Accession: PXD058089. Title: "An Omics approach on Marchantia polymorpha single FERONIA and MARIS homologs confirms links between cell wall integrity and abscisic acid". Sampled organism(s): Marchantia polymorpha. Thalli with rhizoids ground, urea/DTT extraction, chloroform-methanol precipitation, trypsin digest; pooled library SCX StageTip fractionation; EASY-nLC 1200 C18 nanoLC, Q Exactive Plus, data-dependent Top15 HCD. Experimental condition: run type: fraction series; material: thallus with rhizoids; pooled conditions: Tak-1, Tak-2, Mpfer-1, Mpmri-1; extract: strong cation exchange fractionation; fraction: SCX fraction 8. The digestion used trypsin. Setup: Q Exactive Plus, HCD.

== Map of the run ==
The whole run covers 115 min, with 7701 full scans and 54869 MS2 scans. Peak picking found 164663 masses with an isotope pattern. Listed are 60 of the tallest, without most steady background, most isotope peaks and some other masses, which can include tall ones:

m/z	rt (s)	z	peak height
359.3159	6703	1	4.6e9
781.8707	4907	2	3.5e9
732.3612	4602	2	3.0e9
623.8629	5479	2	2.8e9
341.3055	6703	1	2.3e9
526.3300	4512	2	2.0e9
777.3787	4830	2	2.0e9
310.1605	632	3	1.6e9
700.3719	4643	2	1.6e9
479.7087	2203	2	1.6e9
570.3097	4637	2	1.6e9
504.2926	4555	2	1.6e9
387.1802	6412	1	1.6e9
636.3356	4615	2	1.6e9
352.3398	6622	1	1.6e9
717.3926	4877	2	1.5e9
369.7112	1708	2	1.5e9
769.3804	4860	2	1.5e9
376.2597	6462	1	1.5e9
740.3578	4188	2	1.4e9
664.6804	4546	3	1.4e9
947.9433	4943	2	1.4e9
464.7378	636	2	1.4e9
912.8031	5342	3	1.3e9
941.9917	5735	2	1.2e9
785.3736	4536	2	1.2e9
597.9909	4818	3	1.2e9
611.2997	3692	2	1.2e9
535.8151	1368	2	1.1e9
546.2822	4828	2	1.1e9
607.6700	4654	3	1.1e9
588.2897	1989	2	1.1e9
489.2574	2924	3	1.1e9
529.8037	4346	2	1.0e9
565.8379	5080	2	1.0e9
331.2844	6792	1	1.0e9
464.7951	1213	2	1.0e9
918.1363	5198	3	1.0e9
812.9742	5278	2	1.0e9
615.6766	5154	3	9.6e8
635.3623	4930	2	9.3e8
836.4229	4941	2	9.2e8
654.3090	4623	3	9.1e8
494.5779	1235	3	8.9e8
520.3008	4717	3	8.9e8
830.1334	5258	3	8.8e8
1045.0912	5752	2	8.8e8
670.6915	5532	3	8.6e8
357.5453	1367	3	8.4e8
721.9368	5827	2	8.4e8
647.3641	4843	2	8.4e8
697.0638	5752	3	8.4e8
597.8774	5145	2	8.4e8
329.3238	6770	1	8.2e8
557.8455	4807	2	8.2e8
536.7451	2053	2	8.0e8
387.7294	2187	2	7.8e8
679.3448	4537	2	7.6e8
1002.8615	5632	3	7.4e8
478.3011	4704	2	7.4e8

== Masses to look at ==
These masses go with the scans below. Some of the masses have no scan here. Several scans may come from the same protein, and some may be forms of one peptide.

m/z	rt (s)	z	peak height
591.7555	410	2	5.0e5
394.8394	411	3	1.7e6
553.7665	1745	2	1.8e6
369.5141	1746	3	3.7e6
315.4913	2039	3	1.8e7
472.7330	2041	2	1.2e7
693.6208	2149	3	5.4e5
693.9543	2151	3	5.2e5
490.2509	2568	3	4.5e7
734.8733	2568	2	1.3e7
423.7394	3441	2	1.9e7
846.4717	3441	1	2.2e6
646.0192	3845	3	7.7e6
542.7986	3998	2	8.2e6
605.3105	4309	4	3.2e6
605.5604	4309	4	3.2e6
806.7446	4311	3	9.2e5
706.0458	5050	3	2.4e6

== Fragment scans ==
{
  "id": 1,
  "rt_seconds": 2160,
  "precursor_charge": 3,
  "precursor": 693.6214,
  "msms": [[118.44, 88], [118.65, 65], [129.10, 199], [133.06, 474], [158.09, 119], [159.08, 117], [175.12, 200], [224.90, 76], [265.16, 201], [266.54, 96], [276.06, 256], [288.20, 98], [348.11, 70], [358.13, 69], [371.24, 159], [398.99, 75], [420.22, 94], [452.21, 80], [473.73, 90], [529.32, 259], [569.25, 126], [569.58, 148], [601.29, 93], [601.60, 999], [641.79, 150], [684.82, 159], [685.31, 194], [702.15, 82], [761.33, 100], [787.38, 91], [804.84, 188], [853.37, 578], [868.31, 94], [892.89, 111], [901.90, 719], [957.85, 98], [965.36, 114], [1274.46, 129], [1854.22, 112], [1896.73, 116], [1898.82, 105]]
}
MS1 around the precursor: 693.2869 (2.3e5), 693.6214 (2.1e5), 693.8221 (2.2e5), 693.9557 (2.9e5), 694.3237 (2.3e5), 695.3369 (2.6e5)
Ranked matches:
1. DC(cam)PPSFSC(cam)SSDGHDPTRR picked at isotope +1: good
From: Phospholipase A1 (AXG93_223s1230, A0A176W5H7)
Matched peaks: 158.09: y1-NH3, 175.12: y1, 265.16: y4++, 276.06: b2, 529.32: y4, 569.25: y15+++, 569.58: y15+++ iso1, 601.60: y16+++, 761.33: y13++, 804.84: y14++, 853.37: y15++, 892.89: y16-H2O++, 901.90: y16++

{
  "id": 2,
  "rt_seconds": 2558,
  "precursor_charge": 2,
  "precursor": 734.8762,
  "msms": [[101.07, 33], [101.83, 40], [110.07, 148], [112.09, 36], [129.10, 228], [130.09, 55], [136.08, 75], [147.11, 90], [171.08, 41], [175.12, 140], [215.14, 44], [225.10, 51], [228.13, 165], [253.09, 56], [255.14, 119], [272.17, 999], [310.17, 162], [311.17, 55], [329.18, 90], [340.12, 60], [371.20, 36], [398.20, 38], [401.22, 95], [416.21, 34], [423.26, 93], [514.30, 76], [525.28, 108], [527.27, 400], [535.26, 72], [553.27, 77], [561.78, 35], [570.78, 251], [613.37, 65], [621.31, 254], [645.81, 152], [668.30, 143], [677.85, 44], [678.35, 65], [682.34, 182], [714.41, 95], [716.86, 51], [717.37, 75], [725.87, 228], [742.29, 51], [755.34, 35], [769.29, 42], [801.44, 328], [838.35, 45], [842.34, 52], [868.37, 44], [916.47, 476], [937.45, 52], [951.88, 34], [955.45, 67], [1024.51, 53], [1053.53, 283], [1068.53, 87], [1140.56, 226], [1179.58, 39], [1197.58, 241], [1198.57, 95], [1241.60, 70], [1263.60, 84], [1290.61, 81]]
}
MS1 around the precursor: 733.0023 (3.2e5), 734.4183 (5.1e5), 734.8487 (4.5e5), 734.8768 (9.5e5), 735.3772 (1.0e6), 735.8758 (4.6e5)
Ranked matches:
1. GGLTSHDSTVLEPR: firm
From: Uncharacterized protein (AXG93_4343s1510, A0A176VVR0)
Matched peaks: 110.07: immonium H, 112.09: immonium R-NH3, 175.12: y1, 215.14: int. LT, 225.10: int. SH, 228.13: b3, 253.09: int. HD, 255.14: y2-NH3, 272.17: y2, 311.17: b4-H2O, 329.18: b4, 340.12: int. SHD, 398.20: b5-H2O, 401.22: y3, 416.21: b5, 514.30: y4, 525.28: a6, 527.27: y9++, 535.26: b6-H2O, 553.27: b6, 561.78: y10-H2O++, 570.78: y10++, 613.37: y5, 621.31: y11++, 668.30: b7, 677.85: y12++, 678.35: y12++ iso1, 714.41: y6, 725.87: p-H2O++, 755.34: b8, 801.44: y7, 916.47: y8, 955.45: b10, 1053.53: y9, 1068.53: b11, 1140.56: y10, 1197.58: b12, 1241.60: y11

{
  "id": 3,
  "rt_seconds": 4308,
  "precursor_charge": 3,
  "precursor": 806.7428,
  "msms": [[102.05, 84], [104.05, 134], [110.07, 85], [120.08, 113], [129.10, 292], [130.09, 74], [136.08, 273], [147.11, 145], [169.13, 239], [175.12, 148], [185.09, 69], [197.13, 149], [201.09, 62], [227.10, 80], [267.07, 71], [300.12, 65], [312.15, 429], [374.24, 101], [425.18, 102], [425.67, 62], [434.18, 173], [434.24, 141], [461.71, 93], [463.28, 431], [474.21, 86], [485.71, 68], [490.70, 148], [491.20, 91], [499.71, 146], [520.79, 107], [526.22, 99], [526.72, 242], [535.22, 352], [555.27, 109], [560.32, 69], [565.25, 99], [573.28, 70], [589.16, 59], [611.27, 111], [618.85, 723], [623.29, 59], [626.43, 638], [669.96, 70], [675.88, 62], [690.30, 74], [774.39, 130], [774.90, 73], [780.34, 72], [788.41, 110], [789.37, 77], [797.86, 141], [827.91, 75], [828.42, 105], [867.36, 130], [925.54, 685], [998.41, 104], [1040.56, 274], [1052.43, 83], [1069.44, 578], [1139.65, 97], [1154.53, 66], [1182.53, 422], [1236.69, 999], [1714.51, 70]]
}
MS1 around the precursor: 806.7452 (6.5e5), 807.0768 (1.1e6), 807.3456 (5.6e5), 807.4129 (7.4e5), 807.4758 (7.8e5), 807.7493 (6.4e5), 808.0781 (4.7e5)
Ranked matches:
1. NGQHQSQSMAIPVDPSDPLLRK: firm
From: Uncharacterized protein (AXG93_4343s1510, A0A176VVR0)
Matched peaks: 104.05: immonium M, 110.07: immonium H, 129.10: y1-H2O, 130.09: y1-NH3, 147.11: y1, 169.13: int. PV-CO, 185.09: int. PS, 197.13: int. PV, 300.12: int. DPS, 312.15: int. PVD, 425.18: b8-H2O++, 425.67: b8-NH3++, 434.18: b8++, 463.28: y8++, 490.70: b9-H2O++, 491.20: b9-NH3++, 499.71: b9++, 520.79: y9++, 526.22: b10-H2O++, 526.72: b10-NH3++, 535.22: b10++, 565.25: b5, 611.27: int. PVDPSD, 618.85: y11++, 626.43: y5, 780.34: b7, 867.36: b8, 925.54: y8, 998.41: b9, 1040.56: y9, 1052.43: b10-NH3, 1069.44: b10, 1139.65: y10, 1154.53: a11, 1182.53: b11, 1236.69: y11

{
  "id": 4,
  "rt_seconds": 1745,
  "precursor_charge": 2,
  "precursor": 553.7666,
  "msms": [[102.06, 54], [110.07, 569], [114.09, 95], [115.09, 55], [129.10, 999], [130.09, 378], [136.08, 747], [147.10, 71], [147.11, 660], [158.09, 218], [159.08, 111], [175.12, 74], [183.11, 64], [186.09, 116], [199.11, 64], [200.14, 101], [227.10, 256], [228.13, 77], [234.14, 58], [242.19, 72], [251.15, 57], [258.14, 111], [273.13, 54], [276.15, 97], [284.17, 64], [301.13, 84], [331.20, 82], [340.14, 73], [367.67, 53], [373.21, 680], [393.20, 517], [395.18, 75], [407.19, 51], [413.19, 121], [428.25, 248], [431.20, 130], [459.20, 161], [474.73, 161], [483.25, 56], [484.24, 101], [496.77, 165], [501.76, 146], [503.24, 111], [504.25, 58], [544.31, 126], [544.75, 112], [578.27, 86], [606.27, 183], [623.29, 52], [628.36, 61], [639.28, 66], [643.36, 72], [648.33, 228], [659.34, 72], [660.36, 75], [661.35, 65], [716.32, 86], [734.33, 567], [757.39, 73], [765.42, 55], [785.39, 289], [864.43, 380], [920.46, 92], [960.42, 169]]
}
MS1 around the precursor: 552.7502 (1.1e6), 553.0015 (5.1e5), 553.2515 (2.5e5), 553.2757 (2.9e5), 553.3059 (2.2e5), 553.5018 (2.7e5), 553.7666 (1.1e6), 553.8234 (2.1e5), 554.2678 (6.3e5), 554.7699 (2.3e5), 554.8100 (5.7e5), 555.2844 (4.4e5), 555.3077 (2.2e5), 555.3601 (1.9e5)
Ranked matches:
1. TGYHFQPEK: firm
From: Uncharacterized protein (AXG93_4343s1510, A0A176VVR0)
Matched peaks: 102.06: immonium E, 110.07: immonium H, 129.10: y1-H2O, 130.09: y1-NH3, 136.08: immonium Y, 147.11: y1, 159.08: b2, 199.11: int. PE-CO, 227.10: int. PE, 258.14: y2-H2O, 273.13: int. YH-CO, 276.15: y2, 301.13: int. YH, 367.67: b6++, 373.21: y3, 393.20: y6++, 407.19: b7-H2O++, 413.19: int. HFQ, 431.20: a4, 459.20: b4, 474.73: y7++, 483.25: y4-H2O, 484.24: y4-NH3, 503.24: y8++, 578.27: a5, 606.27: b5, 648.33: y5, 716.32: b6-H2O, 734.33: b6, 785.39: y6, 960.42: b8

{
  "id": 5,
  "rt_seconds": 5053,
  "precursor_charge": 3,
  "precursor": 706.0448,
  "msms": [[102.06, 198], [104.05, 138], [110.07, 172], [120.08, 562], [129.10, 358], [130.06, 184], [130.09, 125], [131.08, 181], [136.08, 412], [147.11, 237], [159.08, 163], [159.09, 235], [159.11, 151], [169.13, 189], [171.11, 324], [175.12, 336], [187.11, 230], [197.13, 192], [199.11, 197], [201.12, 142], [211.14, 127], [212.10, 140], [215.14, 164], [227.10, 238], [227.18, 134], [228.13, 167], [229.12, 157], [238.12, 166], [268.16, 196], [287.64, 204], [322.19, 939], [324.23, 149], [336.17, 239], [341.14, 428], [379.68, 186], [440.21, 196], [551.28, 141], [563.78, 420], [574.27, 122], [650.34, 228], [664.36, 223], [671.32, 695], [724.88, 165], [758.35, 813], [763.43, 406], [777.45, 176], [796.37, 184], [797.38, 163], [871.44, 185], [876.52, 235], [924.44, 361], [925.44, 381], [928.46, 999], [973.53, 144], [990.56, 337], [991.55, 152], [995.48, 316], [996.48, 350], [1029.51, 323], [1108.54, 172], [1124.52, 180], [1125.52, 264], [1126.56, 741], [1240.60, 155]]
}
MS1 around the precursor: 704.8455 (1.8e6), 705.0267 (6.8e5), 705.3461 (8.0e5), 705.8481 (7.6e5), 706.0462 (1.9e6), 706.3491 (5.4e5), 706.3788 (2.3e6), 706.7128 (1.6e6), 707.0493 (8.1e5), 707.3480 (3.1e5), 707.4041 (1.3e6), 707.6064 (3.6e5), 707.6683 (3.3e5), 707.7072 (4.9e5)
Ranked matches:
1. VPENPLLLNPTGISPHDFR: firm
From: Uncharacterized protein (AXG93_4343s1510, A0A176VVR0)
Matched peaks: 102.06: immonium E, 110.07: immonium H, 120.08: immonium F, 131.08: int. TG-CO, 159.08: int. TG, 169.13: a2, 171.11: int. GI, 175.12: y1, 197.13: b2, 199.11: int. PT, 201.12: int. IS, 211.14: int. PL, 212.10: int. NP, 227.10: int. PE, 227.18: int. LL, 228.13: int. LN, 287.64: y4++, 322.19: y2, 324.23: int. PLL, 336.17: y5++, 341.14: int. PEN, 379.68: y6++, 440.21: b4, 551.28: int. PENPL, 563.78: y10++, 574.27: y4, 650.34: b6, 664.36: int. PENPLL, 671.32: y5, 724.88: y13-H2O++, 758.35: y6, 763.43: b7, 871.44: y7, 876.52: b8, 928.46: y8, 973.53: b9-NH3, 990.56: b9, 1029.51: y9, 1108.54: y10-H2O, 1126.56: y10, 1240.60: y11

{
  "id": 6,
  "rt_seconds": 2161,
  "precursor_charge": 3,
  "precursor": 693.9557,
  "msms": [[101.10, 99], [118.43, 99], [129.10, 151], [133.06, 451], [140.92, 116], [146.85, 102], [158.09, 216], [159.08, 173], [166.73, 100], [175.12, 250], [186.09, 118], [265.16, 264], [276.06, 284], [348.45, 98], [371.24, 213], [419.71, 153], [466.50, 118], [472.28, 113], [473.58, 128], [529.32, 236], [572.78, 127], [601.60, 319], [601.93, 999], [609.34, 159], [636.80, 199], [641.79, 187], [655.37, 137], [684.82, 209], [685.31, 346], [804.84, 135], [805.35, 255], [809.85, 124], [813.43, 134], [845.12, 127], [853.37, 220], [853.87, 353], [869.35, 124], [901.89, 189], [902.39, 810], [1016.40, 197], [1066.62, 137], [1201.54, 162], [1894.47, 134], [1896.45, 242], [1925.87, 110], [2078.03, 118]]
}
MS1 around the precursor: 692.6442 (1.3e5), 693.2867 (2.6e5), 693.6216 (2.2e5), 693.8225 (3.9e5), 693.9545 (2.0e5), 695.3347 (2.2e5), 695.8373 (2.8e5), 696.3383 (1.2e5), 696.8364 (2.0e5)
Ranked matches:
1. DC(cam)PPSFSC(cam)SSDGHDPTRR picked at isotope +2: good
From: Phospholipase A1 (AXG93_223s1230, A0A176W5H7)
Matched peaks: 158.09: y1-NH3, 175.12: y1, 265.16: y4++, 276.06: b2, 419.71: y7++, 529.32: y4, 601.60: y16+++, 601.93: y16+++ iso1, 804.84: y14++, 805.35: y14++ iso1, 853.37: y15++, 853.87: y15++ iso1, 901.89: y16++, 902.39: y16++ iso1

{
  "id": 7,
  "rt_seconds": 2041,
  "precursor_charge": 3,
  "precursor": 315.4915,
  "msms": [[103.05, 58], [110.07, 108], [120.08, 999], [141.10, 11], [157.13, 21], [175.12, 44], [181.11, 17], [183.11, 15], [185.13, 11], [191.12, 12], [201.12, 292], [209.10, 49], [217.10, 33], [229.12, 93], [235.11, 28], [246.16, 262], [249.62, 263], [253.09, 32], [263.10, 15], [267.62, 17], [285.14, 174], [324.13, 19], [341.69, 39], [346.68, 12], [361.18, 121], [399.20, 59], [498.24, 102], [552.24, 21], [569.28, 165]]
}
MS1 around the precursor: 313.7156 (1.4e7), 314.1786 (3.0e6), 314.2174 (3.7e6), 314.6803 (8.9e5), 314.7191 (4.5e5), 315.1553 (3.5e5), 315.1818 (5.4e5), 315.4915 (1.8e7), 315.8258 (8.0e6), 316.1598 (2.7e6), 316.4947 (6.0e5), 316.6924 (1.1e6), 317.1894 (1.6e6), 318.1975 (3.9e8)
Ranked matches:
1. FDLAHDAR: firm
From: Carboxypeptidase (AXG93_1952s1050, A0A176WLL1)
Matched peaks: 110.07: immonium H, 120.08: immonium F, 157.13: int. LA-CO, 175.12: y1, 181.11: int. AH-CO, 185.13: int. LA, 201.12: int. DL-CO, 209.10: int. AH, 229.12: int. DL, 235.11: a2, 246.16: y2, 249.62: y4++, 253.09: int. HD, 263.10: b2, 285.14: y5++, 324.13: int. AHD, 341.69: y6++, 361.18: y3, 399.20: y7++, 498.24: y4, 569.28: y5

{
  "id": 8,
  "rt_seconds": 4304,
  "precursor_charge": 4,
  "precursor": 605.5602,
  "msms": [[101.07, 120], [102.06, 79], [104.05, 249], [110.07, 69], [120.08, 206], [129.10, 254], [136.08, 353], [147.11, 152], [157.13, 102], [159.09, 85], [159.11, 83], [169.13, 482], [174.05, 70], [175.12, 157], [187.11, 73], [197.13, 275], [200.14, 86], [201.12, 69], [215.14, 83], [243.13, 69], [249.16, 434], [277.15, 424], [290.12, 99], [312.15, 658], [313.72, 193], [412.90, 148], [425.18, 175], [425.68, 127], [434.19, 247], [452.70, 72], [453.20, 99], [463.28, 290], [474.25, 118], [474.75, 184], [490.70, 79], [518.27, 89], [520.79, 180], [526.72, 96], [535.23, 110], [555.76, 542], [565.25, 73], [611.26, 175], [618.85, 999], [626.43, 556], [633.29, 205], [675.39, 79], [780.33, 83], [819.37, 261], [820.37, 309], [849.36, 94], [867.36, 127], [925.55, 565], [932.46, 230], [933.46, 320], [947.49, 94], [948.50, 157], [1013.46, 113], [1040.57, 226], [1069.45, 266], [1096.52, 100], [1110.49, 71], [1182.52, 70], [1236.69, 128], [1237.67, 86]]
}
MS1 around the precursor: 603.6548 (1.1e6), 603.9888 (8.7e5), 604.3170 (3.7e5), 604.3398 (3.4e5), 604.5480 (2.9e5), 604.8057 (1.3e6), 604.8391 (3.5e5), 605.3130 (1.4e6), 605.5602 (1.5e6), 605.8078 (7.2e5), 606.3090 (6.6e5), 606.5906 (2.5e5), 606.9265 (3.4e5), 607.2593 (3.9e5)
Ranked matches:
1. NGQHQSQSMAIPVDPSDPLLRK picked at isotope +1: good
From: Uncharacterized protein (AXG93_4343s1510, A0A176VVR0)
Matched peaks: 101.07: immonium Q, 104.05: immonium M, 110.07: immonium H, 129.10: y1-H2O, 147.11: y1, 169.13: int. PV-CO, 197.13: int. PV, 200.14: y3-NH3++, 290.12: int. SMA, 312.15: int. PVD, 313.72: y5++, 412.90: y11+++, 425.18: b8-H2O++, 425.68: b8-NH3++, 434.19: b8++, 463.28: y8++, 490.70: b9-H2O++, 520.79: y9++, 526.72: b10-NH3++, 535.23: b10++, 565.25: b5, 611.26: int. PVDPSD, 618.85: y11++, 626.43: y5, 675.39: y12++, 780.33: b7, 849.36: b8-H2O, 867.36: b8, 925.55: y8, 1040.57: y9, 1069.45: b10, 1182.52: b11, 1236.69: y11

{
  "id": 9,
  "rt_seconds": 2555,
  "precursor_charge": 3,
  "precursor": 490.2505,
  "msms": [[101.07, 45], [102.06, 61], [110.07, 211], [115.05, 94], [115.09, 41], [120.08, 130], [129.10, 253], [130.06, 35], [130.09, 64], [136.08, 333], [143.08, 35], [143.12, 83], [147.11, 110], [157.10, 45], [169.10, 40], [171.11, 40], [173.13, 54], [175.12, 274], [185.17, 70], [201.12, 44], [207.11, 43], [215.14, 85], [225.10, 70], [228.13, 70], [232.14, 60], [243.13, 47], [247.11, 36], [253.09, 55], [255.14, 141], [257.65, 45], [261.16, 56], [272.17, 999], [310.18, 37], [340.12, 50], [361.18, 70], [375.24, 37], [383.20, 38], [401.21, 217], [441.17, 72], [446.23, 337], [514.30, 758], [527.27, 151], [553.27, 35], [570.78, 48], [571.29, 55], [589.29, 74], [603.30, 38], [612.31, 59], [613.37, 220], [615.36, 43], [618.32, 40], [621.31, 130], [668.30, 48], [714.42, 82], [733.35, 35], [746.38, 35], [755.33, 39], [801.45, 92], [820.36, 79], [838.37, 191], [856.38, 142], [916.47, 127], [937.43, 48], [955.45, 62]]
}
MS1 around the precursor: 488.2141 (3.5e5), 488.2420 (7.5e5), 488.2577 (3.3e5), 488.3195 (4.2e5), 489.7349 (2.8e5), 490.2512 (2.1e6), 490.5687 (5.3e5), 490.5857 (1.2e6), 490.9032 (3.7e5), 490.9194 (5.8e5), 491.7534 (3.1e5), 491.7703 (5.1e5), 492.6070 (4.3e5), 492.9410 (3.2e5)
Same neutral mass as scan 2, in a different charge state and at about the same time. The peaks in common include scan 2's y4, y5, y6, y7, y8, y9++, y10++ and y11++.
Ranked matches:
1. GGLTSHDSTVLEPR: firm
From: Uncharacterized protein (AXG93_4343s1510, A0A176VVR0)
Matched peaks: 102.06: immonium E, 110.07: immonium H, 115.05: b2, 143.12: int. GL-CO, 171.11: int. GL, 173.13: int. TV-CO, 175.12: y1, 201.12: int. TV, 215.14: int. LT, 225.10: int. SH, 228.13: b3, 243.13: int. LE, 253.09: int. HD, 255.14: y2-NH3, 257.65: y4++, 272.17: y2, 340.12: int. SHD, 383.20: y3-H2O, 401.21: y3, 441.17: int. TSHD, 514.30: y4, 527.27: y9++, 553.27: b6, 570.78: y10++, 571.29: y10++ iso1, 612.31: y11-H2O++, 613.37: y5, 621.31: y11++, 668.30: b7, 714.42: y6, 755.33: b8, 801.45: y7, 838.37: b9-H2O, 856.38: b9, 916.47: y8, 937.43: b10-H2O, 955.45: b10

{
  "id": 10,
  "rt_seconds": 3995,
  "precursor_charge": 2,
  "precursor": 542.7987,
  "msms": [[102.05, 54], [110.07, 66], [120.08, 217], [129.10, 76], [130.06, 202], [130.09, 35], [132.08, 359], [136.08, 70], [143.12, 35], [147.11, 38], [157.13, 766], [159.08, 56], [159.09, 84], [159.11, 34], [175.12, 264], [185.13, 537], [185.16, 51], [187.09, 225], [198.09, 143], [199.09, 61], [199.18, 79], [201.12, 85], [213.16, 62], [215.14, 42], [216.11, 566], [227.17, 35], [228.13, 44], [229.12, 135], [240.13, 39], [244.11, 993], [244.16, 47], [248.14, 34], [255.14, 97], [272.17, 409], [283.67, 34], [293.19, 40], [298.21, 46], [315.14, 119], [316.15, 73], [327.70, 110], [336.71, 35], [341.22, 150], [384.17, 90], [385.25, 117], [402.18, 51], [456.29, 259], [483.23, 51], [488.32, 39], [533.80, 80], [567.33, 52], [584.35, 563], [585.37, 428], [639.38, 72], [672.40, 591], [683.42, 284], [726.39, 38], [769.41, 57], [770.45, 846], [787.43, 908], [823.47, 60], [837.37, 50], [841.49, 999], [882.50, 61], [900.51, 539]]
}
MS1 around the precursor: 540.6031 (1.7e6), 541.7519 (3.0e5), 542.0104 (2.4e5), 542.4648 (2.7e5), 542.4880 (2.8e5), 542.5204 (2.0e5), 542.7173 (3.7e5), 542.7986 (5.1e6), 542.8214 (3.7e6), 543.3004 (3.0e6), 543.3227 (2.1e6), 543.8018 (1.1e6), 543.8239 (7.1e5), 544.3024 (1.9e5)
Ranked matches:
1. GWASVQALPR: firm
From: Uncharacterized protein (AXG93_4343s1510, A0A176VVR0)
Matched peaks: 157.13: int. AL-CO, 159.08: int. AS, 159.09: immonium W, 175.12: y1, 185.13: int. AL, 216.11: a2, 228.13: int. VQ, 244.11: b2, 255.14: y2-NH3, 272.17: y2, 315.14: b3, 384.17: b4-H2O, 385.25: y3, 402.18: b4, 456.29: y4, 483.23: b5-H2O, 584.35: y5, 683.42: y6, 770.45: y7, 823.47: y8-H2O, 841.49: y8

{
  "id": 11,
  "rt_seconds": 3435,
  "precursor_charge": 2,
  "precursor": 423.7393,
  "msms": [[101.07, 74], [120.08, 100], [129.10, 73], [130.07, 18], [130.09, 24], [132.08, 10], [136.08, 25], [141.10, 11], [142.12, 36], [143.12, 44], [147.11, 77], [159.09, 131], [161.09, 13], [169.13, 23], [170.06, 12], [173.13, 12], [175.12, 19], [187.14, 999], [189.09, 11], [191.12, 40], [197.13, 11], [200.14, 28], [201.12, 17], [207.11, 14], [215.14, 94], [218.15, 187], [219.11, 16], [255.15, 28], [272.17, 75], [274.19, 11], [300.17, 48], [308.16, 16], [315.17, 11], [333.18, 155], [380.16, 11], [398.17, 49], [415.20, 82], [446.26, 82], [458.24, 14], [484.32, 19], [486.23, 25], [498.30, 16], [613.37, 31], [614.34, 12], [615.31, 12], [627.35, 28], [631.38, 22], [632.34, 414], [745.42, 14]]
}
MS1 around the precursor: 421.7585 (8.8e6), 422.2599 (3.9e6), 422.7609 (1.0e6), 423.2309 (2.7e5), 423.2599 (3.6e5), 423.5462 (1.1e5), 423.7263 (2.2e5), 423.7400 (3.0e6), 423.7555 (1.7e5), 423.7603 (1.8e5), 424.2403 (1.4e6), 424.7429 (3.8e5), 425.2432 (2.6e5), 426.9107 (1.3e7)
Ranked matches:
1. TIWLDAK: firm
From: Uncharacterized protein (AXG93_4343s1510, A0A176VVR0)
Matched peaks: 129.10: y1-H2O, 130.09: y1-NH3, 147.11: y1, 159.09: immonium W, 187.14: a2, 197.13: b2-H2O, 200.14: y2-H2O, 201.12: y2-NH3, 215.14: b2, 218.15: y2, 272.17: int. IW-CO, 300.17: int. IW, 308.16: y5-NH3++, 315.17: y3-H2O, 333.18: y3, 415.20: int. WLD, 446.26: y4, 486.23: int. WLDA, 615.31: y5-NH3, 632.34: y5, 745.42: y6

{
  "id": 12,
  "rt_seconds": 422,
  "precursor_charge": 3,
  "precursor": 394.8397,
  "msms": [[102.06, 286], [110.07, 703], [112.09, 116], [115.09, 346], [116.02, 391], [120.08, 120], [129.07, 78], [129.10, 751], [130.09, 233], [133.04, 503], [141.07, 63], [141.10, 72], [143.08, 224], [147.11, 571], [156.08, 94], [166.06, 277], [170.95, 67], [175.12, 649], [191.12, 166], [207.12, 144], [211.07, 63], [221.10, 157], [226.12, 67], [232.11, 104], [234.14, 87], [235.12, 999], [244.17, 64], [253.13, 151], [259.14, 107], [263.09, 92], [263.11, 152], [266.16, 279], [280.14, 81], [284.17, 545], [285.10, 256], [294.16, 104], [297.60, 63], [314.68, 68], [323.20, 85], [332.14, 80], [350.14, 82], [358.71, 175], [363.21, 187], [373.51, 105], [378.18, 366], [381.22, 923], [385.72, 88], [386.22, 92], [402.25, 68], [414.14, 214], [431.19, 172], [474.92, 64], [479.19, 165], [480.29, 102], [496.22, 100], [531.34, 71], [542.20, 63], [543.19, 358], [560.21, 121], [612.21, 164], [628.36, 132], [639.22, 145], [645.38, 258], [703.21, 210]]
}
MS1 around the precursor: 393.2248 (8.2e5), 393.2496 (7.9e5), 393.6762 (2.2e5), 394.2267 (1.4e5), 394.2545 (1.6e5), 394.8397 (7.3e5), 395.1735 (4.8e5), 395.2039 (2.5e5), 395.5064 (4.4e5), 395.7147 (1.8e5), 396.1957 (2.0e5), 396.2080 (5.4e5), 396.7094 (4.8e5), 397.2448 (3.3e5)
Ranked matches:
1. HM(ox)EEC(cam)VPHK: firm
From: Phospholipase A1 (AXG93_223s1230, A0A176W5H7)
Matched peaks: 102.06: immonium E, 110.07: immonium H, 129.10: y1-H2O, 130.09: y1-NH3, 133.04: immonium C(cam), 147.11: y1, 191.12: y3++, 221.10: b2-CH4SO, 263.09: b4-H2O++, 266.16: y2-H2O, 284.17: y2, 285.10: b2, 350.14: b3-CH4SO, 363.21: y3-H2O, 373.51: p-CH4SO+++, 381.22: y3, 414.14: b3, 479.19: b4-CH4SO, 480.29: y4, 543.19: b4, 639.22: b5-CH4SO, 703.21: b5

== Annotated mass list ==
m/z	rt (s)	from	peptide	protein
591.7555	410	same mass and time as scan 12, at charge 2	HM(ox)EEC(cam)VPHK	Phospholipase A1 (A0A176W5H7)
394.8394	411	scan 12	HM(ox)EEC(cam)VPHK	Phospholipase A1 (A0A176W5H7)
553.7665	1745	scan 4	TGYHFQPEK	Uncharacterized protein (A0A176VVR0)
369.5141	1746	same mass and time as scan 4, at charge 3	TGYHFQPEK	Uncharacterized protein (A0A176VVR0)
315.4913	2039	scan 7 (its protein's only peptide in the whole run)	FDLAHDAR	Carboxypeptidase (A0A176WLL1) (rests on one peptide)
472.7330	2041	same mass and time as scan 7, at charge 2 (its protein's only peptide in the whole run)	FDLAHDAR	Carboxypeptidase (A0A176WLL1) (rests on one peptide)
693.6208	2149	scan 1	DC(cam)PPSFSC(cam)SSDGHDPTRR picked at isotope +1	Phospholipase A1 (A0A176W5H7)
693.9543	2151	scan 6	DC(cam)PPSFSC(cam)SSDGHDPTRR picked at isotope +2	Phospholipase A1 (A0A176W5H7)
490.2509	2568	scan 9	GGLTSHDSTVLEPR	Uncharacterized protein (A0A176VVR0)
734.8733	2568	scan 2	GGLTSHDSTVLEPR	Uncharacterized protein (A0A176VVR0)
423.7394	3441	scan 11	TIWLDAK	Uncharacterized protein (A0A176VVR0)
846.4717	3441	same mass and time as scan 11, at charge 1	TIWLDAK	Uncharacterized protein (A0A176VVR0)
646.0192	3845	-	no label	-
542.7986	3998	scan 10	GWASVQALPR	Uncharacterized protein (A0A176VVR0)
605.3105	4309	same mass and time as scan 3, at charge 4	NGQHQSQSMAIPVDPSDPLLRK	Uncharacterized protein (A0A176VVR0)
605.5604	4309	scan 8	NGQHQSQSMAIPVDPSDPLLRK picked at isotope +1	Uncharacterized protein (A0A176VVR0)
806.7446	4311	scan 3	NGQHQSQSMAIPVDPSDPLLRK	Uncharacterized protein (A0A176VVR0)
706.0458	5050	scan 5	VPENPLLLNPTGISPHDFR	Uncharacterized protein (A0A176VVR0)

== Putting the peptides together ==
- Scans 1, 6 and 12: 2 peptides of Phospholipase A1 (AXG93_223s1230, A0A176W5H7). These scans cover residues 97-114 and 117-125 of its 612 residues.
- Scans 2, 3, 4, 5, 8, 9, 10 and 11: 6 peptides of Uncharacterized protein (AXG93_4343s1510, A0A176VVR0). These scans cover residues 131-139, 224-245, 249-267, 442-458 and 476-489 of its 670 residues.